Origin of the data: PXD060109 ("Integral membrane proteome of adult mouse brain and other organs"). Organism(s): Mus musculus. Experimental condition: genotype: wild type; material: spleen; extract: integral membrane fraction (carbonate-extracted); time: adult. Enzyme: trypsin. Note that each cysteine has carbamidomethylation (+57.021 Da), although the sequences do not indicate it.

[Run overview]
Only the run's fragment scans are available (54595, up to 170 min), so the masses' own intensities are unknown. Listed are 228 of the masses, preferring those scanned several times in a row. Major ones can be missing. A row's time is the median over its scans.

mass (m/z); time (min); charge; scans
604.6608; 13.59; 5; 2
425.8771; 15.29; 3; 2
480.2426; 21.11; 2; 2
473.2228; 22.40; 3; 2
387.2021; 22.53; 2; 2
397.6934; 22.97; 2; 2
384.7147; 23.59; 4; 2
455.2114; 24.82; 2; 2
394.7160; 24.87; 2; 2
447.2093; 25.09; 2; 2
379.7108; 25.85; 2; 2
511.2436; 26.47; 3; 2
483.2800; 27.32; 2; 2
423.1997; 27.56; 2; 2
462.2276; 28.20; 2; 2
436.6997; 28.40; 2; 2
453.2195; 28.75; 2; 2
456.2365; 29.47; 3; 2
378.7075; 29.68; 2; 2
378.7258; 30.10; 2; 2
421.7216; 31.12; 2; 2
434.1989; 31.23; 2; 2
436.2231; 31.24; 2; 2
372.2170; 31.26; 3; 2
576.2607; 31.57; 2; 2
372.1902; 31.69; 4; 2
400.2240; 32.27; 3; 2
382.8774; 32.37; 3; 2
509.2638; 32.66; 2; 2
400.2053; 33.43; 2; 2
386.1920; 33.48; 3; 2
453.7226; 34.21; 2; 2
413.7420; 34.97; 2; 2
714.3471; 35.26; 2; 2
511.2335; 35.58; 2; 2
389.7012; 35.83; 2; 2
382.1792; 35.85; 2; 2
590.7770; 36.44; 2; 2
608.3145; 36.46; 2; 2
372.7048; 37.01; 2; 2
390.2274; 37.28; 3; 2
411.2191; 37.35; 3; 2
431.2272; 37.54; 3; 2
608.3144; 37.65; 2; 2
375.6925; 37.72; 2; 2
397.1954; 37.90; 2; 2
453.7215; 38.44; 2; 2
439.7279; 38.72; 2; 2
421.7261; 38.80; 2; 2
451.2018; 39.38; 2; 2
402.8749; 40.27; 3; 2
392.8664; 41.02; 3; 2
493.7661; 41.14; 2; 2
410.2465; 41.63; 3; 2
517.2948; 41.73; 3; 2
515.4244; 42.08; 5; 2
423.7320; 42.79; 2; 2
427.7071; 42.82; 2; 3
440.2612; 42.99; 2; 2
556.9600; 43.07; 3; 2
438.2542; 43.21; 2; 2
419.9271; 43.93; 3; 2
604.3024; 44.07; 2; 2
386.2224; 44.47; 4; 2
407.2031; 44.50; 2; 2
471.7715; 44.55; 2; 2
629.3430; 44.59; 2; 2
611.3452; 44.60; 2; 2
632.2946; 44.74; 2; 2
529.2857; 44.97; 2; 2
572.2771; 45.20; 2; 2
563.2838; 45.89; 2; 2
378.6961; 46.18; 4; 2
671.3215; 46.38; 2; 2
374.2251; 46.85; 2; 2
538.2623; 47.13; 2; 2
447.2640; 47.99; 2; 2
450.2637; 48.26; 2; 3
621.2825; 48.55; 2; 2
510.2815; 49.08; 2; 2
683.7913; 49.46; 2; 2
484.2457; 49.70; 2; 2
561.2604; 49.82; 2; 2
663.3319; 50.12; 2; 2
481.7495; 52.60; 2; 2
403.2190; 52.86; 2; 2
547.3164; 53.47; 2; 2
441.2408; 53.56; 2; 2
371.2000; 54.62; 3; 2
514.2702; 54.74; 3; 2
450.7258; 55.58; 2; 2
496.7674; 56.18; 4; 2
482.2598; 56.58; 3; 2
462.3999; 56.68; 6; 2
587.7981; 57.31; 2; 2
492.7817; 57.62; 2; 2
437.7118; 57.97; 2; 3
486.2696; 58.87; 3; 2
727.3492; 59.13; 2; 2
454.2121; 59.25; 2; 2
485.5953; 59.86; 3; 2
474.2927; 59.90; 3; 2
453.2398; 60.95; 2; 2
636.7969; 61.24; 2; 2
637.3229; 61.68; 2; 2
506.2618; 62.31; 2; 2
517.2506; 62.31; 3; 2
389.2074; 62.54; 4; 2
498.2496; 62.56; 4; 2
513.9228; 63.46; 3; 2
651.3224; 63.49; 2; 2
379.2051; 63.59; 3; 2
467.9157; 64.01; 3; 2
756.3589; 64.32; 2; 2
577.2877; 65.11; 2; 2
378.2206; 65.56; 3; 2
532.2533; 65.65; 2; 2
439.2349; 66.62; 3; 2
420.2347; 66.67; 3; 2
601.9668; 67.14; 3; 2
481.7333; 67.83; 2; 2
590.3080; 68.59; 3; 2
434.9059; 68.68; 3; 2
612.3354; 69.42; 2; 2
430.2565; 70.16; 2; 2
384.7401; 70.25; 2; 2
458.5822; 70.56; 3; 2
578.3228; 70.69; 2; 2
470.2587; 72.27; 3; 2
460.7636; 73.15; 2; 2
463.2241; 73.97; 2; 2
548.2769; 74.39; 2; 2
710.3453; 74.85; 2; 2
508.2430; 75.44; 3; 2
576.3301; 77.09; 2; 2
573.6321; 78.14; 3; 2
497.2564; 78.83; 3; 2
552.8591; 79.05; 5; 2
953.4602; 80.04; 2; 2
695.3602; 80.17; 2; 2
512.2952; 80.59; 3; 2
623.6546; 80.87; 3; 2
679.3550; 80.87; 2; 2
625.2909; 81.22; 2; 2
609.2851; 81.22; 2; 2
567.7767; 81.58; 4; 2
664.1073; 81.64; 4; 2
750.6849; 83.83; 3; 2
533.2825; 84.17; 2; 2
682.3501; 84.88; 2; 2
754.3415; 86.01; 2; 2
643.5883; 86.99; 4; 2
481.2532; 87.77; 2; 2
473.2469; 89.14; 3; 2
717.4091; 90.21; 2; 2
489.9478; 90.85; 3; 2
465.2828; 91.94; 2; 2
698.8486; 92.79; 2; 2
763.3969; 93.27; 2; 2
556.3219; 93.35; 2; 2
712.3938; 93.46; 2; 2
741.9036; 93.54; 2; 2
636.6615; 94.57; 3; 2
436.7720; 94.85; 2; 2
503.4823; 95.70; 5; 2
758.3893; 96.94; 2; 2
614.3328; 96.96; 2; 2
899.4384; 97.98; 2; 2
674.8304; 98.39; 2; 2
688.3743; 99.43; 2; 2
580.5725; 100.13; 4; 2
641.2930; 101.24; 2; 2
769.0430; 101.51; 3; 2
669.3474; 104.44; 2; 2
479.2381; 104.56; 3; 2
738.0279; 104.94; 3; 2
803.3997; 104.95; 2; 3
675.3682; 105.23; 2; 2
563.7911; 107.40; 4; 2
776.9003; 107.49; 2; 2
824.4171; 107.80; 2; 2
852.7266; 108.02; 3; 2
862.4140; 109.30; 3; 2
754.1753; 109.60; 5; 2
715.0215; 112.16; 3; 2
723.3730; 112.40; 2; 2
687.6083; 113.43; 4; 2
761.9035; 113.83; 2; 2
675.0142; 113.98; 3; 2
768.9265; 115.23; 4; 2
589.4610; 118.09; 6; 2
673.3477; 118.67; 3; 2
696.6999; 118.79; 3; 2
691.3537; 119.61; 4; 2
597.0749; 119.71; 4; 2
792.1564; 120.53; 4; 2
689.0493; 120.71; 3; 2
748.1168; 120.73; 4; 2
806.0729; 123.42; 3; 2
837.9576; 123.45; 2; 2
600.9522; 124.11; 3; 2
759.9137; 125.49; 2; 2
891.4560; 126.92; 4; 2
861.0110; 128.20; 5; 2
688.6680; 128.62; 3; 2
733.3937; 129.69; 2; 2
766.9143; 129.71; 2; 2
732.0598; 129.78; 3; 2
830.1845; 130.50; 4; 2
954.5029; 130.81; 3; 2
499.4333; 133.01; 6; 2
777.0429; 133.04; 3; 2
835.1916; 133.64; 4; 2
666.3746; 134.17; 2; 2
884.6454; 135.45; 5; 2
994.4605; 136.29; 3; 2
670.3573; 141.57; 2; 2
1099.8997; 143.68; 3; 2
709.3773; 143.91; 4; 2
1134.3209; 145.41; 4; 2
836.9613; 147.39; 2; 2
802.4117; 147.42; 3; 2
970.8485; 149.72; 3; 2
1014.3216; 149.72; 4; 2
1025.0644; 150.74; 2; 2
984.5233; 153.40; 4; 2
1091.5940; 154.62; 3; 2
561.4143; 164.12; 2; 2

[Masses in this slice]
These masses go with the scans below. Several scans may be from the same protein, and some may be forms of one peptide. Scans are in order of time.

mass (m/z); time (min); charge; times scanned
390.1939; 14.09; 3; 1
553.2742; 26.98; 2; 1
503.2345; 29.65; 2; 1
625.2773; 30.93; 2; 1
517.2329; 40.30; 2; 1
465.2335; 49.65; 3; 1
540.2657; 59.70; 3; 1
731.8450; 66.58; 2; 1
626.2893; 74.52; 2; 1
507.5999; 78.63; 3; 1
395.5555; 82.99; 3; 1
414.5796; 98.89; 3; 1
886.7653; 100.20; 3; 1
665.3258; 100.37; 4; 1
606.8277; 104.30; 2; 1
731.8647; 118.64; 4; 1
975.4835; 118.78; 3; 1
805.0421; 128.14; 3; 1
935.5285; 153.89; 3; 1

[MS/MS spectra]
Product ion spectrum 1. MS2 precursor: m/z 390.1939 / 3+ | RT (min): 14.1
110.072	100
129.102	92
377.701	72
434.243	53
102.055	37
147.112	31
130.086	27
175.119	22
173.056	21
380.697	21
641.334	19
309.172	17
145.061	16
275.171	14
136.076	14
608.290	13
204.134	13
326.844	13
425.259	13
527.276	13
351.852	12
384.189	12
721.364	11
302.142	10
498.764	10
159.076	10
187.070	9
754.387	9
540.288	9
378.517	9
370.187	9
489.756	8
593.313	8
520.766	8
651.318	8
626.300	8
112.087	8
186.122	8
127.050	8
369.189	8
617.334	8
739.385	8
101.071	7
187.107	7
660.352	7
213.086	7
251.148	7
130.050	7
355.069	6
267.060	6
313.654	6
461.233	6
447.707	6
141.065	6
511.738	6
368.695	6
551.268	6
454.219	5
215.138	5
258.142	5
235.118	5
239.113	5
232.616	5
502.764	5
Assignment: DGEIHRGEAGK 99%
Protein: Myelin basic protein (Mbp, P04370)
Fragment ions:
* 102.055 = Imm-E
* 110.072 = Imm-H
* 112.087 = Imm-R-NH3
* 129.102 = y_1-H2O
* 130.086 = y_1-NH3
* 145.061 = a_2
* 147.112 = y_1
* 159.076 = int. GE-CO
* 173.056 = b_2
* 186.122 = y_2-H2O
* 187.070 = int. GE
* 187.107 = y_2-NH3
* 204.134 = y_2
* 258.142 = y_3-NH3
* 275.171 = y_3
* 309.172 = y_6++
* 351.852 = y_10+++
* 368.695 = y_7-H2O++
* 369.189 = y_7-NH3++
* 377.701 = y_7++
* 384.189 = precursor-H2O+++
* 434.243 = y_8++
* 447.707 = b_8++
* 461.233 = y_5
* 489.756 = y_9-H2O++
* 498.764 = y_9++
* 511.738 = b_10++
* 527.276 = y_10++
* 617.334 = y_6
* 754.387 = y_7

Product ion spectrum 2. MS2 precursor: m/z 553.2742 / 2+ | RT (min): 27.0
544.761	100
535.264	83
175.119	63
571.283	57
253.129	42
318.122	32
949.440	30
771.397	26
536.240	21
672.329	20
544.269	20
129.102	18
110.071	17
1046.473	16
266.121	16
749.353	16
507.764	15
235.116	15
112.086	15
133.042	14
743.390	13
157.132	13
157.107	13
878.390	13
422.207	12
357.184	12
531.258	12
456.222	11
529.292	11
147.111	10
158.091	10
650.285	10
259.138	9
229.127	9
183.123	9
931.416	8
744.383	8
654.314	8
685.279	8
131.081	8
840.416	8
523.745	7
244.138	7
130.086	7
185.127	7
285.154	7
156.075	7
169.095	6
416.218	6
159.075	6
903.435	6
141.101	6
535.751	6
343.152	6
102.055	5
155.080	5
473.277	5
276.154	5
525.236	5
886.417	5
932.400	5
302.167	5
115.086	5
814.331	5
Assignment: RAEVDTVCR 99%
Protein: H-2 class II histocompatibility antigen, E-B beta chain (H2-Eb1, P04230) (or a close relative)
Fragment ions:
* 102.055 = Imm-E
* 112.086 = Imm-R-NH3
* 133.042 = Imm-C(cam)
* 157.107 = y_1-H2O
* 158.091 = y_1-NH3
* 175.119 = y_1
* 318.122 = y_2-NH3
* 357.184 = b_3
* 535.264 = y_4
* 544.269 = precursor-H2O++
* 544.761 = precursor-NH3++
* 571.283 = b_5
* 650.285 = y_5
* 654.314 = b_6-H2O
* 672.329 = b_6
* 749.353 = y_6
* 771.397 = b_7
* 878.390 = y_7
* 903.435 = a_8
* 931.416 = b_8
* 932.400 = y_8-NH3
* 949.440 = y_8

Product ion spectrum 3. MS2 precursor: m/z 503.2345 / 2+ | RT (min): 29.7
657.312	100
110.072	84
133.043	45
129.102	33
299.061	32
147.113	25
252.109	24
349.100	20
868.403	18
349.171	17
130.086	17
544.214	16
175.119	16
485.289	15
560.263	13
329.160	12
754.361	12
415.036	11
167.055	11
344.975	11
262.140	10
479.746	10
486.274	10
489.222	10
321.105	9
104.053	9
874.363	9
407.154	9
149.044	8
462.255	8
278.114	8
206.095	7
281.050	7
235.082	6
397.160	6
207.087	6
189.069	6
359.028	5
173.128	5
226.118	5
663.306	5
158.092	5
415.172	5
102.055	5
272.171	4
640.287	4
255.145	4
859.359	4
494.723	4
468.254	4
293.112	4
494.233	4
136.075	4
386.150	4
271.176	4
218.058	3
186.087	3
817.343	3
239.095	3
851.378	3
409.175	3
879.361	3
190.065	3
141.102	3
Assignment: HNYEISDK 99%
Protein: H-2 class II histocompatibility antigen, E-B beta chain (H2-Eb1, P04230) (or a close relative)
Fragment ions:
* 102.055 = Imm-E
* 110.072 = Imm-H
* 129.102 = y_1-H2O
* 130.086 = y_1-NH3
* 136.075 = Imm-Y
* 147.113 = y_1
* 235.082 = b_2-NH3
* 252.109 = b_2
* 262.140 = y_2
* 278.114 = int. NY
* 293.112 = int. YE
* 349.171 = y_3
* 397.160 = b_3-H2O
* 407.154 = int. NYE
* 415.172 = b_3
* 462.255 = y_4
* 494.233 = precursor-H2O++
* 494.723 = precursor-NH3++
* 544.214 = b_4
* 754.361 = y_6
* 851.378 = y_7-NH3
* 859.359 = b_7
* 868.403 = y_7
Apparently also in the isolation window: MGCPAGCPR (2+), giving y_1 175.119, b_2 189.069, y_2 272.171, b_3 349.100, y_4 489.222, y_5 560.263, y_6 657.312, y_7 817.343, y_8 874.363

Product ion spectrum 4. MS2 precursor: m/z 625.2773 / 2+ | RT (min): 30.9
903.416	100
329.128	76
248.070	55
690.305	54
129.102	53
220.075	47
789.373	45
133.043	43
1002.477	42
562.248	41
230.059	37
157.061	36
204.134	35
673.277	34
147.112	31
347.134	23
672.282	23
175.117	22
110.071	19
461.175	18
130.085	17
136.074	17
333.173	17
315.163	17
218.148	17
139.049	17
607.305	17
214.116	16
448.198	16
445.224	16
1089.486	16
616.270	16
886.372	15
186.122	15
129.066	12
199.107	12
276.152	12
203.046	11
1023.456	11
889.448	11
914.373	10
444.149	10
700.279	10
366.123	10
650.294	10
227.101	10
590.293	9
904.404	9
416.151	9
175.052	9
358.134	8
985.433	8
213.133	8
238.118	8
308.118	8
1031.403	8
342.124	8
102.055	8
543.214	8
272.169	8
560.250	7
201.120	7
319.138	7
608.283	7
Assignment: CSVNVQNDEGK 99%
Protein: Endothelial cell-selective adhesion molecule (Esam, Q925F2)
Fragment ions:
* 102.055 = Imm-E
* 129.102 = y_1-H2O
* 130.085 = y_1-NH3
* 133.043 = a_1
* 147.112 = y_1
* 186.122 = y_2-H2O
* 204.134 = y_2
* 220.075 = a_2
* 230.059 = b_2-H2O
* 248.070 = b_2
* 315.163 = y_3-H2O
* 319.138 = a_3
* 329.128 = b_3-H2O
* 333.173 = y_3
* 347.134 = b_3
* 358.134 = int. QND
* 444.149 = b_4-NH3
* 448.198 = y_4
* 461.175 = b_4
* 543.214 = b_5-NH3
* 560.250 = b_5
* 562.248 = y_5
* 616.270 = precursor-H2O++
* 673.277 = y_6-NH3
* 690.305 = y_6
* 789.373 = y_7
* 903.416 = y_8
* 1002.477 = y_9

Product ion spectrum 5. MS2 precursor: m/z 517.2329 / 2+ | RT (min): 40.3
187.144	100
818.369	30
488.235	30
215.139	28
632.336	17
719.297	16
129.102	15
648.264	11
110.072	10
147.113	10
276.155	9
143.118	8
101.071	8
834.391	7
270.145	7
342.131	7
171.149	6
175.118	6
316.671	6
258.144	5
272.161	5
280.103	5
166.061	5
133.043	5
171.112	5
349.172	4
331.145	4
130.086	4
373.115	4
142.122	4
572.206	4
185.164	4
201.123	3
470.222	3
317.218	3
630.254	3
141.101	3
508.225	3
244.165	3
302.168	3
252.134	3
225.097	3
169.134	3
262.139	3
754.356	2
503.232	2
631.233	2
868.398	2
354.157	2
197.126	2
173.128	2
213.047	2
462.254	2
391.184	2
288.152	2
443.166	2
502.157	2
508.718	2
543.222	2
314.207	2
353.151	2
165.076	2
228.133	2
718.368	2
Assignment: [Formyl]-HNYEISDK 40% / something else 60%
Protein: H-2 class II histocompatibility antigen, E-B beta chain (H2-Eb1, P04230) (or a close relative), if the peptide is right
Fragment ions:
* 110.072 = Imm-H
* 129.102 = y_1-H2O
* 130.086 = y_1-NH3
* 147.113 = y_1
* 166.061 = b_1
* 262.139 = y_2
* 280.103 = b_2
* 349.172 = y_3
* 443.166 = b_3
* 462.254 = y_4
* 508.225 = precursor-H2O++
* 508.718 = precursor-NH3++
* 572.206 = b_4
* 754.356 = y_6
* 868.398 = y_7

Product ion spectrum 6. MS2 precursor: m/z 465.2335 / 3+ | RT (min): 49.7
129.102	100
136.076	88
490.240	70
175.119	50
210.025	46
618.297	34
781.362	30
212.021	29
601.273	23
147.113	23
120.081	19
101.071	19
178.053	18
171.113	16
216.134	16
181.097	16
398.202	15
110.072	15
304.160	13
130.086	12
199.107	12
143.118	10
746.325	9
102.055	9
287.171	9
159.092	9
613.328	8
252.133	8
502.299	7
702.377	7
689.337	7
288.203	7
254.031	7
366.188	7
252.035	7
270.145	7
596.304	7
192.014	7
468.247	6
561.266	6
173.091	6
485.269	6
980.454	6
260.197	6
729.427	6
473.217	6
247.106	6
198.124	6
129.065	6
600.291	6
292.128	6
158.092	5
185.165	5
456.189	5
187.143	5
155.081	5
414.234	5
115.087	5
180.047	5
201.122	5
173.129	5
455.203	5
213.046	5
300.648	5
Assignment: SKPTAQYQWER 95%
Protein: Endothelial cell-selective adhesion molecule (Esam, Q925F2)
Fragment ions:
* 101.071 = Imm-Q
* 102.055 = Imm-E
* 136.076 = Imm-Y
* 155.081 = int. TA-H2O
* 158.092 = y_1-NH3
* 159.092 = Imm-W
* 173.091 = int. TA
* 175.119 = y_1
* 198.124 = b_2-H2O
* 199.107 = b_2-NH3
* 216.134 = b_2
* 252.133 = int. PTA-H2O
* 270.145 = int. PTA
* 292.128 = int. QY
* 300.648 = y_4-H2O++
* 304.160 = y_2
* 398.202 = int. PTAQ
* 414.234 = b_4
* 468.247 = b_5-NH3
* 473.217 = y_3-NH3
* 485.269 = b_5
* 490.240 = y_3
* 561.266 = int. PTAQY
* 596.304 = b_6-NH3
* 600.291 = y_4-H2O
* 601.273 = y_4-NH3
* 613.328 = b_6
* 618.297 = y_4
* 781.362 = y_5
* 980.454 = y_7

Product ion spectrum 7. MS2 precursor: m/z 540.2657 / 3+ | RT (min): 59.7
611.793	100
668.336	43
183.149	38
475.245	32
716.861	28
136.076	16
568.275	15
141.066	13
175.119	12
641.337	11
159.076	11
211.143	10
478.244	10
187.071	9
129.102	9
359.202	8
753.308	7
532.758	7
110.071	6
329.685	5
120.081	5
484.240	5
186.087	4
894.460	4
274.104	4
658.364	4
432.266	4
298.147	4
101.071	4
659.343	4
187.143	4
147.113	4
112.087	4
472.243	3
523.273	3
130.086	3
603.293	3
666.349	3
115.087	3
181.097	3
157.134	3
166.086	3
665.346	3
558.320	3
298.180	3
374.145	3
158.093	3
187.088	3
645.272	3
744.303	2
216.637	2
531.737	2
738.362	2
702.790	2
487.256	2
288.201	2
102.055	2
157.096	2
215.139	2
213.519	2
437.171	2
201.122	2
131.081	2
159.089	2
Assignment: ADPLSADYQPETRR 99%
Protein: Heparan-alpha-glucosaminide N-acetyltransferase (Hgsnat, Q3UDW8)
Fragment ions:
* 101.071 = Imm-Q
* 102.055 = Imm-E
* 112.087 = Imm-R-NH3
* 136.076 = Imm-Y
* 158.093 = y_1-NH3
* 159.076 = a_2
* 175.119 = y_1
* 183.149 = int. PL-CO
* 187.071 = b_2
* 201.122 = int. LS
* 211.143 = int. PL
* 216.637 = y_3++
* 274.104 = int. SAD
* 329.685 = y_5++
* 432.266 = y_3
* 475.245 = y_7++
* 478.244 = y_12+++
* 484.240 = b_5
* 532.758 = y_8++
* 568.275 = y_9++
* 611.793 = y_10++
* 641.337 = y_5-NH3
* 658.364 = y_5
* 668.336 = y_11++
* 716.861 = y_12++

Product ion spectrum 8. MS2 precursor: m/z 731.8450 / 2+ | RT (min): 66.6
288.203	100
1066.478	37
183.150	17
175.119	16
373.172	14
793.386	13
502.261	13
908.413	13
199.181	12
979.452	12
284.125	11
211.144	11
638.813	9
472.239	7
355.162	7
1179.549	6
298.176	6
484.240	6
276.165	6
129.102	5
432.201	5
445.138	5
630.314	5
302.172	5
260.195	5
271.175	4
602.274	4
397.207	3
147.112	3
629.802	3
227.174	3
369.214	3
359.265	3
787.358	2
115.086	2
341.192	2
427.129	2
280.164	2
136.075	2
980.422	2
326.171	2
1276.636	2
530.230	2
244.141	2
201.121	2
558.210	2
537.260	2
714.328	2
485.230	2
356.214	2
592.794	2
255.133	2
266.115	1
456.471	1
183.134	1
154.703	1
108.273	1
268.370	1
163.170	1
Compared with scan 7, this peptide measures about 156.10 Da lighter. Recurring here: scan 7's b_5 and y_1. Moved by the same mass, divided by the ion's charge: that scan's y_3 to 276.165 (y_2 here), y_5 to 502.261 (y_4 here), y_12++ to 638.813 (y_11++ here).
Assignment: ADPLSADYQPETR 99%
Protein: Heparan-alpha-glucosaminide N-acetyltransferase (Hgsnat, Q3UDW8)
Fragment ions:
* 136.075 = Imm-Y
* 175.119 = y_1
* 266.115 = b_3-H2O
* 276.165 = y_2
* 280.164 = int. PLS-H2O
* 284.125 = b_3
* 298.176 = int. PLS
* 326.171 = int. DPL
* 355.162 = int. QPE
* 369.214 = a_4
* 397.207 = b_4
* 484.240 = b_5
* 485.230 = y_4-NH3
* 502.261 = y_4
* 537.260 = b_6-H2O
* 629.802 = y_11-H2O++
* 630.314 = y_5
* 638.813 = y_11++
* 793.386 = y_6
* 908.413 = y_7
* 979.452 = y_8
* 1066.478 = y_9
* 1179.549 = y_10
* 1276.636 = y_11

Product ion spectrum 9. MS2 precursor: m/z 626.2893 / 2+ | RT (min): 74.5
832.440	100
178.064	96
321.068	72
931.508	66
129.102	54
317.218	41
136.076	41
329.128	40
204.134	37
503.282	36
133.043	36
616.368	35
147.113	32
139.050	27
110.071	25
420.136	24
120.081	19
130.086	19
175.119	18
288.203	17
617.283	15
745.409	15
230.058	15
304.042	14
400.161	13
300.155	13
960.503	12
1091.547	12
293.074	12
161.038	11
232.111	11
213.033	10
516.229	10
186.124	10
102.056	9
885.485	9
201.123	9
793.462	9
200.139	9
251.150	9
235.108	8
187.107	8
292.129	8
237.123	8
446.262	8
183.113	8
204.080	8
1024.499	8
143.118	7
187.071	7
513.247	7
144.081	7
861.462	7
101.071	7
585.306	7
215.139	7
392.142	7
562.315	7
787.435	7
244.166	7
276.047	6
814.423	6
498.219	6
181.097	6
Assignment: CCVSELGELGK 99%
Protein: V-type proton ATPase 116 kDa subunit a 1 (Atp6v0a1, Q9Z1G4)
Fragment ions:
* 102.056 = Imm-E
* 129.102 = y_1-H2O
* 130.086 = y_1-NH3
* 133.043 = a_1
* 147.113 = y_1
* 186.124 = y_2-H2O
* 187.071 = int. GE
* 187.107 = y_2-NH3
* 204.134 = y_2
* 293.074 = a_2
* 300.155 = int. ELG
* 317.218 = y_3
* 321.068 = b_2
* 392.142 = a_3
* 420.136 = b_3
* 446.262 = y_4
* 503.282 = y_5
* 616.368 = y_6
* 617.283 = precursor-H2O++
* 745.409 = y_7
* 814.423 = y_8-H2O
* 832.440 = y_8
* 931.508 = y_9
* 1091.547 = y_10

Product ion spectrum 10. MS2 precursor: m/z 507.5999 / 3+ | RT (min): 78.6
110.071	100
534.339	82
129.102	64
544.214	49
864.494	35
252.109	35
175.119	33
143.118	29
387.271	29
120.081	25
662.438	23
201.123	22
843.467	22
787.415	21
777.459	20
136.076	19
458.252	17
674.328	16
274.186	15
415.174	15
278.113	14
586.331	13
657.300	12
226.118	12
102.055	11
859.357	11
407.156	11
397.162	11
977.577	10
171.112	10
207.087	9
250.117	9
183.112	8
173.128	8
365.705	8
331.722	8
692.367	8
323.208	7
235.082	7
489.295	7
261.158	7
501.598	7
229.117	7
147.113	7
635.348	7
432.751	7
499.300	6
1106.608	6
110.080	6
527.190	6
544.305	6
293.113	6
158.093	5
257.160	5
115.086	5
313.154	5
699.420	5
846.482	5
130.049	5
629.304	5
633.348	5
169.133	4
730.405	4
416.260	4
Relative to scan 3, this peptide measures about 515.32 Da heavier. The peaks in common include that scan's b_2, b_3, b_4 and b_7. Shifted by that mass: scan 3's y_1 to 662.438 (y_5 here), y_2 to 777.459 (y_6 here), y_3 to 864.494 (y_7 here), y_4 to 977.577 (y_8 here).
Assignment: HNYEISDKFLVR 99%
Protein: H-2 class II histocompatibility antigen, E-B beta chain (H2-Eb1, P04230) (or a close relative)
Fragment ions:
* 102.055 = Imm-E
* 110.071 = Imm-H
* 120.081 = Imm-F
* 136.076 = Imm-Y
* 158.093 = y_1-NH3
* 173.128 = int. IS-CO
* 175.119 = y_1
* 183.112 = int. IS-H2O
* 201.123 = int. IS
* 235.082 = b_2-NH3
* 250.117 = int. NY-CO
* 252.109 = b_2
* 257.160 = y_2-NH3
* 261.158 = int. FL
* 274.186 = y_2
* 278.113 = int. NY
* 293.113 = int. YE
* 323.208 = y_5-NH3++
* 331.722 = y_5++
* 387.271 = y_3
* 397.162 = b_3-H2O
* 407.156 = int. NYE
* 415.174 = b_3
* 432.751 = y_7++
* 489.295 = y_8++
* 501.598 = precursor-H2O+++
* 527.190 = b_4-NH3
* 534.339 = y_4
* 544.214 = b_4
* 629.304 = a_5
* 635.348 = y_10++
* 657.300 = b_5
* 662.438 = y_5
* 692.367 = y_11++
* 777.459 = y_6
* 846.482 = y_7-H2O
* 859.357 = b_7
* 864.494 = y_7
* 977.577 = y_8

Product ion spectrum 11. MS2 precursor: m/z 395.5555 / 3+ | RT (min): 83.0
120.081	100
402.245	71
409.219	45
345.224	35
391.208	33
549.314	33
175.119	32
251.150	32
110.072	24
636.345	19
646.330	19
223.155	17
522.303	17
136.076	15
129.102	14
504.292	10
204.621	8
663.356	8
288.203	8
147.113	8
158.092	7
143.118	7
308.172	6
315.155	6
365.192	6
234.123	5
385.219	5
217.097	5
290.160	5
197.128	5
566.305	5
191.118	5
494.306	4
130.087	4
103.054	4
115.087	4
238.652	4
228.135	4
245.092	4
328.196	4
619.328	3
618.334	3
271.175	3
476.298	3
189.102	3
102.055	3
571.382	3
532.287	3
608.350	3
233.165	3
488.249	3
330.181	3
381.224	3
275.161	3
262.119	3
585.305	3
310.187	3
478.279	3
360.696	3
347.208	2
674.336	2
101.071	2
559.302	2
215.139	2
Assignment: HLGTLNFGGIR 99%
Protein: V-type proton ATPase 116 kDa subunit a 1 (Atp6v0a1, Q9Z1G4)
Fragment ions:
* 110.072 = Imm-H
* 120.081 = Imm-F
* 158.092 = y_1-NH3
* 175.119 = y_1
* 197.128 = int. TL-H2O
* 215.139 = int. TL
* 223.155 = a_2
* 228.135 = int. LN
* 234.123 = int. NF-CO
* 251.150 = b_2
* 262.119 = int. NF
* 271.175 = y_2-NH3
* 275.161 = y_5++
* 288.203 = y_2
* 290.160 = b_3-H2O
* 308.172 = b_3
* 328.196 = y_3-NH3
* 345.224 = y_3
* 381.224 = a_4
* 385.219 = y_4-NH3
* 391.208 = b_4-H2O
* 402.245 = y_4
* 409.219 = b_4
* 494.306 = a_5
* 504.292 = b_5-H2O
* 522.303 = b_5
* 532.287 = y_5-NH3
* 549.314 = y_5
* 608.350 = a_6
* 618.334 = b_6-H2O
* 636.345 = b_6
* 646.330 = y_6-NH3
* 663.356 = y_6

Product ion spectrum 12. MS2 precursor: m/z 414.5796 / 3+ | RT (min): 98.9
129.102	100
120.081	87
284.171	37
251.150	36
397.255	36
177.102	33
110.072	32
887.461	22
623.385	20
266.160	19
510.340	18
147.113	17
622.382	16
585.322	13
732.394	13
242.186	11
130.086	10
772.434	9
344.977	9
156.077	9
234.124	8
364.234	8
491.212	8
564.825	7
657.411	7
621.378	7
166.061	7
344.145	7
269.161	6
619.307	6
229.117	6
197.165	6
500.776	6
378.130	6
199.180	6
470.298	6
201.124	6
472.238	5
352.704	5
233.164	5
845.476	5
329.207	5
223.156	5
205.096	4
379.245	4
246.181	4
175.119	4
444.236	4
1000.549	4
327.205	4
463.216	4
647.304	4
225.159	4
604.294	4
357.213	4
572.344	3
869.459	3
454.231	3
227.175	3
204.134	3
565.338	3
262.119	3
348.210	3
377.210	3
Assignment: LKIDDFILHK 99%
Protein: Protein kinase C theta type (Prkcq, Q02111)
Fragment ions:
* 110.072 = Imm-H
* 120.081 = Imm-F
* 129.102 = y_1-H2O
* 130.086 = y_1-NH3
* 147.113 = y_1
* 199.180 = int. IL-CO
* 201.124 = int. ID-CO
* 223.156 = int. LH-CO
* 225.159 = b_2-NH3
* 227.175 = int. IL
* 229.117 = int. ID
* 242.186 = b_2
* 251.150 = int. LH
* 266.160 = y_2-H2O
* 284.171 = y_2
* 329.207 = y_5++
* 344.145 = int. IDD
* 357.213 = int. KID
* 364.234 = int. ILH
* 378.130 = int. DDF
* 379.245 = y_3-H2O
* 397.255 = y_3
* 444.236 = y_7++
* 470.298 = b_4
* 472.238 = int. KIDD
* 491.212 = int. IDDF
* 500.776 = y_8++
* 510.340 = y_4
* 564.825 = y_9++
* 585.322 = b_5
* 657.411 = y_5
* 732.394 = b_6
* 772.434 = y_6
* 845.476 = b_7
* 869.459 = y_7-H2O
* 887.461 = y_7
* 1000.549 = y_8

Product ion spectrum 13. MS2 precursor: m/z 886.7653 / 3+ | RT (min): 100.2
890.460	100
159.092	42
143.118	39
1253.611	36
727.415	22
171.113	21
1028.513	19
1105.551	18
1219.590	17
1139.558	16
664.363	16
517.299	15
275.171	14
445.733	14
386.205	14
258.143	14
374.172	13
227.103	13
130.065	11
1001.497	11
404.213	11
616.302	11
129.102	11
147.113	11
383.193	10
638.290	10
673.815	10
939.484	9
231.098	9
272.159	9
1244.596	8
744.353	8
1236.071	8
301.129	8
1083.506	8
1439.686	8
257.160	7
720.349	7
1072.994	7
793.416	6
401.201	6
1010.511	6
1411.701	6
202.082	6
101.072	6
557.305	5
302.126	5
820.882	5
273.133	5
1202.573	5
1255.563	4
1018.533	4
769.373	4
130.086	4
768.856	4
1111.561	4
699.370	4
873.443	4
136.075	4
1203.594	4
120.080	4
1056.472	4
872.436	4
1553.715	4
Assignment: AVTELGRPDAENWNSQPEFLEQK 99%
Protein: H-2 class II histocompatibility antigen, E-B beta chain (H2-Eb1, P04230)
Fragment ions:
* 101.072 = Imm-Q
* 120.080 = Imm-F
* 129.102 = y_1-H2O
* 130.086 = y_1-NH3
* 143.118 = a_2
* 147.113 = y_1
* 159.092 = Imm-W
* 171.113 = b_2
* 202.082 = int. NS
* 227.103 = int. PE
* 231.098 = int. TE
* 257.160 = y_2-H2O
* 258.143 = y_2-NH3
* 272.159 = b_3
* 273.133 = int. NW-CO
* 275.171 = y_2
* 301.129 = int. NW
* 374.172 = int. PEF
* 383.193 = b_4-H2O
* 386.205 = y_3-H2O
* 401.201 = b_4
* 404.213 = y_3
* 445.733 = y_7++
* 517.299 = y_4
* 664.363 = y_5
* 720.349 = b_13++
* 727.415 = b_7
* 744.353 = int. PEFLEQ
* 768.856 = b_14-NH3++
* 793.416 = y_6
* 820.882 = b_15++
* 872.436 = y_7-H2O
* 873.443 = y_7-NH3
* 890.460 = y_7
* 939.484 = b_9
* 1001.497 = y_8-NH3
* 1010.511 = b_10
* 1018.533 = y_8
* 1072.994 = y_18++
* 1105.551 = y_9
* 1139.558 = b_11
* 1202.573 = y_10-NH3
* 1219.590 = y_10
* 1236.071 = y_21-NH3++
* 1244.596 = y_21++
* 1253.611 = b_12
* 1411.701 = a_13
* 1439.686 = b_13
* 1553.715 = b_14

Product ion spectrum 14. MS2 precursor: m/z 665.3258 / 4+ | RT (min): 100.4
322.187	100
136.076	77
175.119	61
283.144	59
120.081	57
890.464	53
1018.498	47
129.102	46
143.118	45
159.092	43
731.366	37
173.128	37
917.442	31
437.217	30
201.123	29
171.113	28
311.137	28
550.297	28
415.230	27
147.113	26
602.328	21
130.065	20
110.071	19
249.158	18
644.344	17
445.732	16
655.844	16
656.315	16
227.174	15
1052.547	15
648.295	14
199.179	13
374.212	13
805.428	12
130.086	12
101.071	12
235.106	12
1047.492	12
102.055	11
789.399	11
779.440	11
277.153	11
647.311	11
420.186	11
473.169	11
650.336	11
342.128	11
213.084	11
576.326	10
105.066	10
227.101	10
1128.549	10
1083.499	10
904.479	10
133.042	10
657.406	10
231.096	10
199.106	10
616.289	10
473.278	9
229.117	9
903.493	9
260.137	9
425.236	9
Same neutral mass as scan 13, in a different charge state and at about the same time. The peaks in common include that scan's b_2, y_1, y_7 and y_7++.
Assignment: AVTELGRPDAENWNSQPEFLEQK 60% / something else 40%
Protein: H-2 class II histocompatibility antigen, E-B beta chain (H2-Eb1, P04230), if the peptide is right
Fragment ions:
* 101.071 = Imm-Q
* 102.055 = Imm-E
* 120.081 = Imm-F
* 129.102 = y_1-H2O
* 130.086 = y_1-NH3
* 143.118 = a_2
* 147.113 = y_1
* 159.092 = Imm-W
* 171.113 = b_2
* 437.217 = y_7-NH3++
* 445.732 = y_7++
* 890.464 = y_7

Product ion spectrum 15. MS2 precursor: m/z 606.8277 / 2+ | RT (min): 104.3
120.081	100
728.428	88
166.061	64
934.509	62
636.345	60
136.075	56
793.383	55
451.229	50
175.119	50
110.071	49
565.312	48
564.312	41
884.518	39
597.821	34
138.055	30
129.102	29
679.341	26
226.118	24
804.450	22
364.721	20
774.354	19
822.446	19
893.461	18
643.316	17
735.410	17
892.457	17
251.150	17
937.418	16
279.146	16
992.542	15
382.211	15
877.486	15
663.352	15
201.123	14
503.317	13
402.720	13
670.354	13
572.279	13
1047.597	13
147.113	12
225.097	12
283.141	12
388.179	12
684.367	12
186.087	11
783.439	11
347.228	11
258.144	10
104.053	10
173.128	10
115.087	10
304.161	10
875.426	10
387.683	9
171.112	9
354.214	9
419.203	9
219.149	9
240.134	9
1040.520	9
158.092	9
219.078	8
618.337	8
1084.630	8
Against scan 11, this peptide measures about 28.00 Da heavier. Recurring here: that scan's y_1 and y_6. Shifted by that mass: that scan's b_2 to 279.146.
Assignment: [Formyl]-HLGTLNFGGIR 80% / something else 20%
Protein: V-type proton ATPase 116 kDa subunit a 1 (Atp6v0a1, Q9Z1G4), if the peptide is right
Fragment ions:
* 110.071 = Imm-H
* 120.081 = Imm-F
* 158.092 = y_1-NH3
* 166.061 = b_1
* 175.119 = y_1
* 251.150 = a_2
* 279.146 = b_2
* 419.203 = b_4-H2O
* 597.821 = precursor-H2O++
* 663.352 = y_6
* 877.486 = y_8
* 934.509 = y_9
* 1047.597 = y_10

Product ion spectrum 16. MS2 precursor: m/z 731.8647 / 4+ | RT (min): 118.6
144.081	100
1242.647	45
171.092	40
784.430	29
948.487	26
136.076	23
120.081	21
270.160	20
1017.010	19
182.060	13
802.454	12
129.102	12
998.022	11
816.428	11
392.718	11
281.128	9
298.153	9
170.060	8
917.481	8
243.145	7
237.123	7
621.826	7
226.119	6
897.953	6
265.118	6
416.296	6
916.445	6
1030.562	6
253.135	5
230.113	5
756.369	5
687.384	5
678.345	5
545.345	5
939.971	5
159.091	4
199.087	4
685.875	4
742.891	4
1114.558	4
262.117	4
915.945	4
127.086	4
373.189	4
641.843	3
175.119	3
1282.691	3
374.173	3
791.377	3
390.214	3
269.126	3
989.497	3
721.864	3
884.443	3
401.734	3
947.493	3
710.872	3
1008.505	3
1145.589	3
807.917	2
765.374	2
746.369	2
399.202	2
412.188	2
Assignment: TQPLEHHNLLVCSVSDFYPGNIEVR 90%
Protein: H-2 class II histocompatibility antigen, E-B beta chain (H2-Eb1, P04230) (or a close relative)
Fragment ions:
* 120.081 = Imm-F
* 136.076 = Imm-Y
* 175.119 = y_1
* 230.113 = b_2
* 269.126 = int. PGN
* 373.189 = int. LVC
* 392.718 = y_7++
* 641.843 = b_11++
* 687.384 = y_6
* 721.864 = b_12++
* 756.369 = b_13-H2O++
* 765.374 = b_13++
* 784.430 = y_7
* 915.945 = b_16++
* 916.445 = b_16++ iso1
* 947.493 = y_8
* 1282.691 = b_11

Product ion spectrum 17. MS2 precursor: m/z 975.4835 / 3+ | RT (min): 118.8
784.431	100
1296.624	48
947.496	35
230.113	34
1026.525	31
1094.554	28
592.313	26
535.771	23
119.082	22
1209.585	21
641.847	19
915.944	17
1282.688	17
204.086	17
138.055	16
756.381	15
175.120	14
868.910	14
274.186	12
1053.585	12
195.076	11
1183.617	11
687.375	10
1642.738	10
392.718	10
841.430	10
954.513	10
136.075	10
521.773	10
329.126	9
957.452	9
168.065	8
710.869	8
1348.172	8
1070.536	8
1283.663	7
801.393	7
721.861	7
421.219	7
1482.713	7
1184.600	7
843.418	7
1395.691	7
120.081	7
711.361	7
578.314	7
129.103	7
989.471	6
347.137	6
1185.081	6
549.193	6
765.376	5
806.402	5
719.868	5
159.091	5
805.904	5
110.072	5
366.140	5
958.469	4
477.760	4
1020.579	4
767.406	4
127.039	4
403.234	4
Same neutral mass as scan 16, in a different charge state and at about the same time. Recurring here: that scan's b_12++, b_13++, b_16++, y_1, y_6, y_7, y_7++ and y_8.
Assignment: TQPLEHHNLLVCSVSDFYPGNIEVR 99%
Protein: H-2 class II histocompatibility antigen, E-B beta chain (H2-Eb1, P04230) (or a close relative)
Fragment ions:
* 110.072 = Imm-H
* 120.081 = Imm-F
* 136.075 = Imm-Y
* 175.120 = y_1
* 230.113 = b_2
* 274.186 = y_2
* 329.126 = int. VCS-H2O
* 347.137 = int. VCS
* 392.718 = y_7++
* 403.234 = y_3
* 535.771 = b_9++
* 592.313 = b_10++
* 641.847 = b_11++
* 687.375 = y_6
* 721.861 = b_12++
* 756.381 = b_13-H2O++
* 765.376 = b_13++
* 767.406 = y_7-NH3
* 784.431 = y_7
* 805.904 = b_14-H2O++
* 806.402 = b_14-NH3++
* 843.418 = b_7
* 915.944 = b_16++
* 947.496 = y_8
* 957.452 = b_8
* 989.471 = b_17++
* 1070.536 = b_9
* 1094.554 = y_9
* 1183.617 = b_10
* 1209.585 = y_10
* 1282.688 = b_11
* 1296.624 = y_11
* 1348.172 = y_23++
* 1395.691 = y_12
* 1482.713 = y_13
* 1642.738 = y_14

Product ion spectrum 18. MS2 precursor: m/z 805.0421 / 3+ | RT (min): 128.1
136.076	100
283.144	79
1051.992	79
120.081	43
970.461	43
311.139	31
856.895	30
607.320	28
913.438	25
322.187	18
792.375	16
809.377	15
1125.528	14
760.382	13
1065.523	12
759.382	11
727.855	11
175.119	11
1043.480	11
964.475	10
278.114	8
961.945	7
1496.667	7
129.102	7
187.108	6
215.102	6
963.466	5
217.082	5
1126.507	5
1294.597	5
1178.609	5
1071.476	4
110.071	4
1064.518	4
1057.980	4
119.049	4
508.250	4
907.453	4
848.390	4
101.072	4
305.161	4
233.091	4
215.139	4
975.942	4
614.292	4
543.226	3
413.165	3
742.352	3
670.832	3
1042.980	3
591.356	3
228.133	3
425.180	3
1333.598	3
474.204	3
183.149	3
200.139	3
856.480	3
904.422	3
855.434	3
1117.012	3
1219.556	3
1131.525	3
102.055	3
Assignment: YFYNLEENLRFDSDVGEFR 99%
Protein: a variant or close relative of H-2 class II histocompatibility antigen, E-B beta chain (H2-Eb1, P04230)
Fragment ions:
* 102.055 = Imm-E
* 120.081 = Imm-F
* 136.076 = Imm-Y
* 175.119 = y_1
* 187.108 = int. DV-CO
* 200.139 = int. NL-CO
* 215.102 = int. DV
* 228.133 = int. NL
* 278.114 = int. YN
* 283.144 = a_2
* 305.161 = y_2-NH3
* 311.139 = b_2
* 322.187 = y_2
* 425.180 = int. FYN
* 474.204 = b_3
* 508.250 = y_4
* 607.320 = y_5
* 614.292 = y_10++
* 670.832 = y_11++
* 727.855 = y_12++
* 792.375 = y_13++
* 809.377 = y_7
* 848.390 = y_14-NH3++
* 856.895 = y_14++
* 913.438 = y_15++
* 961.945 = y_16-NH3++
* 970.461 = y_16++
* 1042.980 = y_17-H2O++
* 1043.480 = y_17-NH3++
* 1051.992 = y_17++
* 1071.476 = y_9
* 1117.012 = y_18-NH3++
* 1125.528 = y_18++

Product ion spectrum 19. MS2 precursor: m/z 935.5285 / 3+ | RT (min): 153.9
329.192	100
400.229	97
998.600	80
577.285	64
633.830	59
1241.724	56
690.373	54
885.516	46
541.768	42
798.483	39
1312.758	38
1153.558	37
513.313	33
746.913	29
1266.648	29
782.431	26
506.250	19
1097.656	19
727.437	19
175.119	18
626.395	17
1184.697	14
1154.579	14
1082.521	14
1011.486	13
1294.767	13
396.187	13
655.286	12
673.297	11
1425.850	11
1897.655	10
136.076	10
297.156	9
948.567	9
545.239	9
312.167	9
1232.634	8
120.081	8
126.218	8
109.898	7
Assignment: EAVGGMGAGPALAALLLAGSVLSATLLAPGR 98%
Protein: Heparan-alpha-glucosaminide N-acetyltransferase (Hgsnat, Q3UDW8)
Fragment ions:
* 175.119 = y_1
* 297.156 = int. AGPA
* 312.167 = y_3-NH3
* 329.192 = y_3
* 396.187 = b_5-H2O
* 400.229 = y_4
* 513.313 = y_5
* 545.239 = b_6
* 626.395 = y_6
* 655.286 = b_8-H2O
* 673.297 = b_8
* 727.437 = y_7
* 798.483 = y_8
* 885.516 = y_9
* 998.600 = y_10
* 1011.486 = b_12
* 1082.521 = b_13
* 1097.656 = y_11
* 1153.558 = b_14
* 1184.697 = y_12
* 1241.724 = y_13
* 1266.648 = b_15
* 1294.767 = y_14-H2O
* 1312.758 = y_14
* 1425.850 = y_15

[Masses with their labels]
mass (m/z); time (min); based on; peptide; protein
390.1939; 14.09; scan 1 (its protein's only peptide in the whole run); DGEIHRGEAGK; Mbp (rests on one peptide)
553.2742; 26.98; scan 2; RAEVDTVCR; H2-Eb1 (or a close relative)
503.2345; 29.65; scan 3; HNYEISDK; H2-Eb1 (or a close relative)
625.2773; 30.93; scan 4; CSVNVQNDEGK; Esam
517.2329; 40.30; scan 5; [Formyl]-HNYEISDK (only a guess); H2-Eb1 (or a close relative), if the peptide is right
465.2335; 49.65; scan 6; SKPTAQYQWER; Esam
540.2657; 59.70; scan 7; ADPLSADYQPETRR; Hgsnat
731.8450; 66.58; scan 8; ADPLSADYQPETR; Hgsnat
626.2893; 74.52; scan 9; CCVSELGELGK; Atp6v0a1
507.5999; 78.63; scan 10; HNYEISDKFLVR; H2-Eb1 (or a close relative)
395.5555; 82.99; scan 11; HLGTLNFGGIR; Atp6v0a1
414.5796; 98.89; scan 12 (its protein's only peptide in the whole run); LKIDDFILHK; Prkcq (rests on one peptide)
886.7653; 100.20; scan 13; AVTELGRPDAENWNSQPEFLEQK; H2-Eb1
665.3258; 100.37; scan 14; AVTELGRPDAENWNSQPEFLEQK (uncertain); H2-Eb1, if the peptide is right
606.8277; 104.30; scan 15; [Formyl]-HLGTLNFGGIR (uncertain); Atp6v0a1, if the peptide is right
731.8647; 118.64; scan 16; TQPLEHHNLLVCSVSDFYPGNIEVR; H2-Eb1 (or a close relative)
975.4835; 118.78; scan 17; TQPLEHHNLLVCSVSDFYPGNIEVR; H2-Eb1 (or a close relative)
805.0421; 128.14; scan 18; YFYNLEENLRFDSDVGEFR; a variant or close relative of H2-Eb1
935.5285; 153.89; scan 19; EAVGGMGAGPALAALLLAGSVLSATLLAPGR; Hgsnat

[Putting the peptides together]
- Scans 2, 3, 10, 13, 16, 17 and 18: 6 peptides of H-2 class II histocompatibility antigen, E-B beta chain (H2-Eb1, P04230) or of its close relatives. Scans 5 and 14 may belong here too.
- Scans 4 and 6: 2 peptides of Endothelial cell-selective adhesion molecule (Esam, Q925F2). These scans cover residues 129-139 and 182-192 of its 394 residues.
- Scans 7, 8 and 19: 3 peptides of Heparan-alpha-glucosaminide N-acetyltransferase (Hgsnat, Q3UDW8). These scans cover residues 28-58 and 242-255 of its 656 residues.
- Scans 9 and 11: 2 peptides of V-type proton ATPase 116 kDa subunit a 1 (Atp6v0a1, Q9Z1G4). These scans cover residues 24-34 and 675-685 of its 839 residues. Scan 15 may belong here too.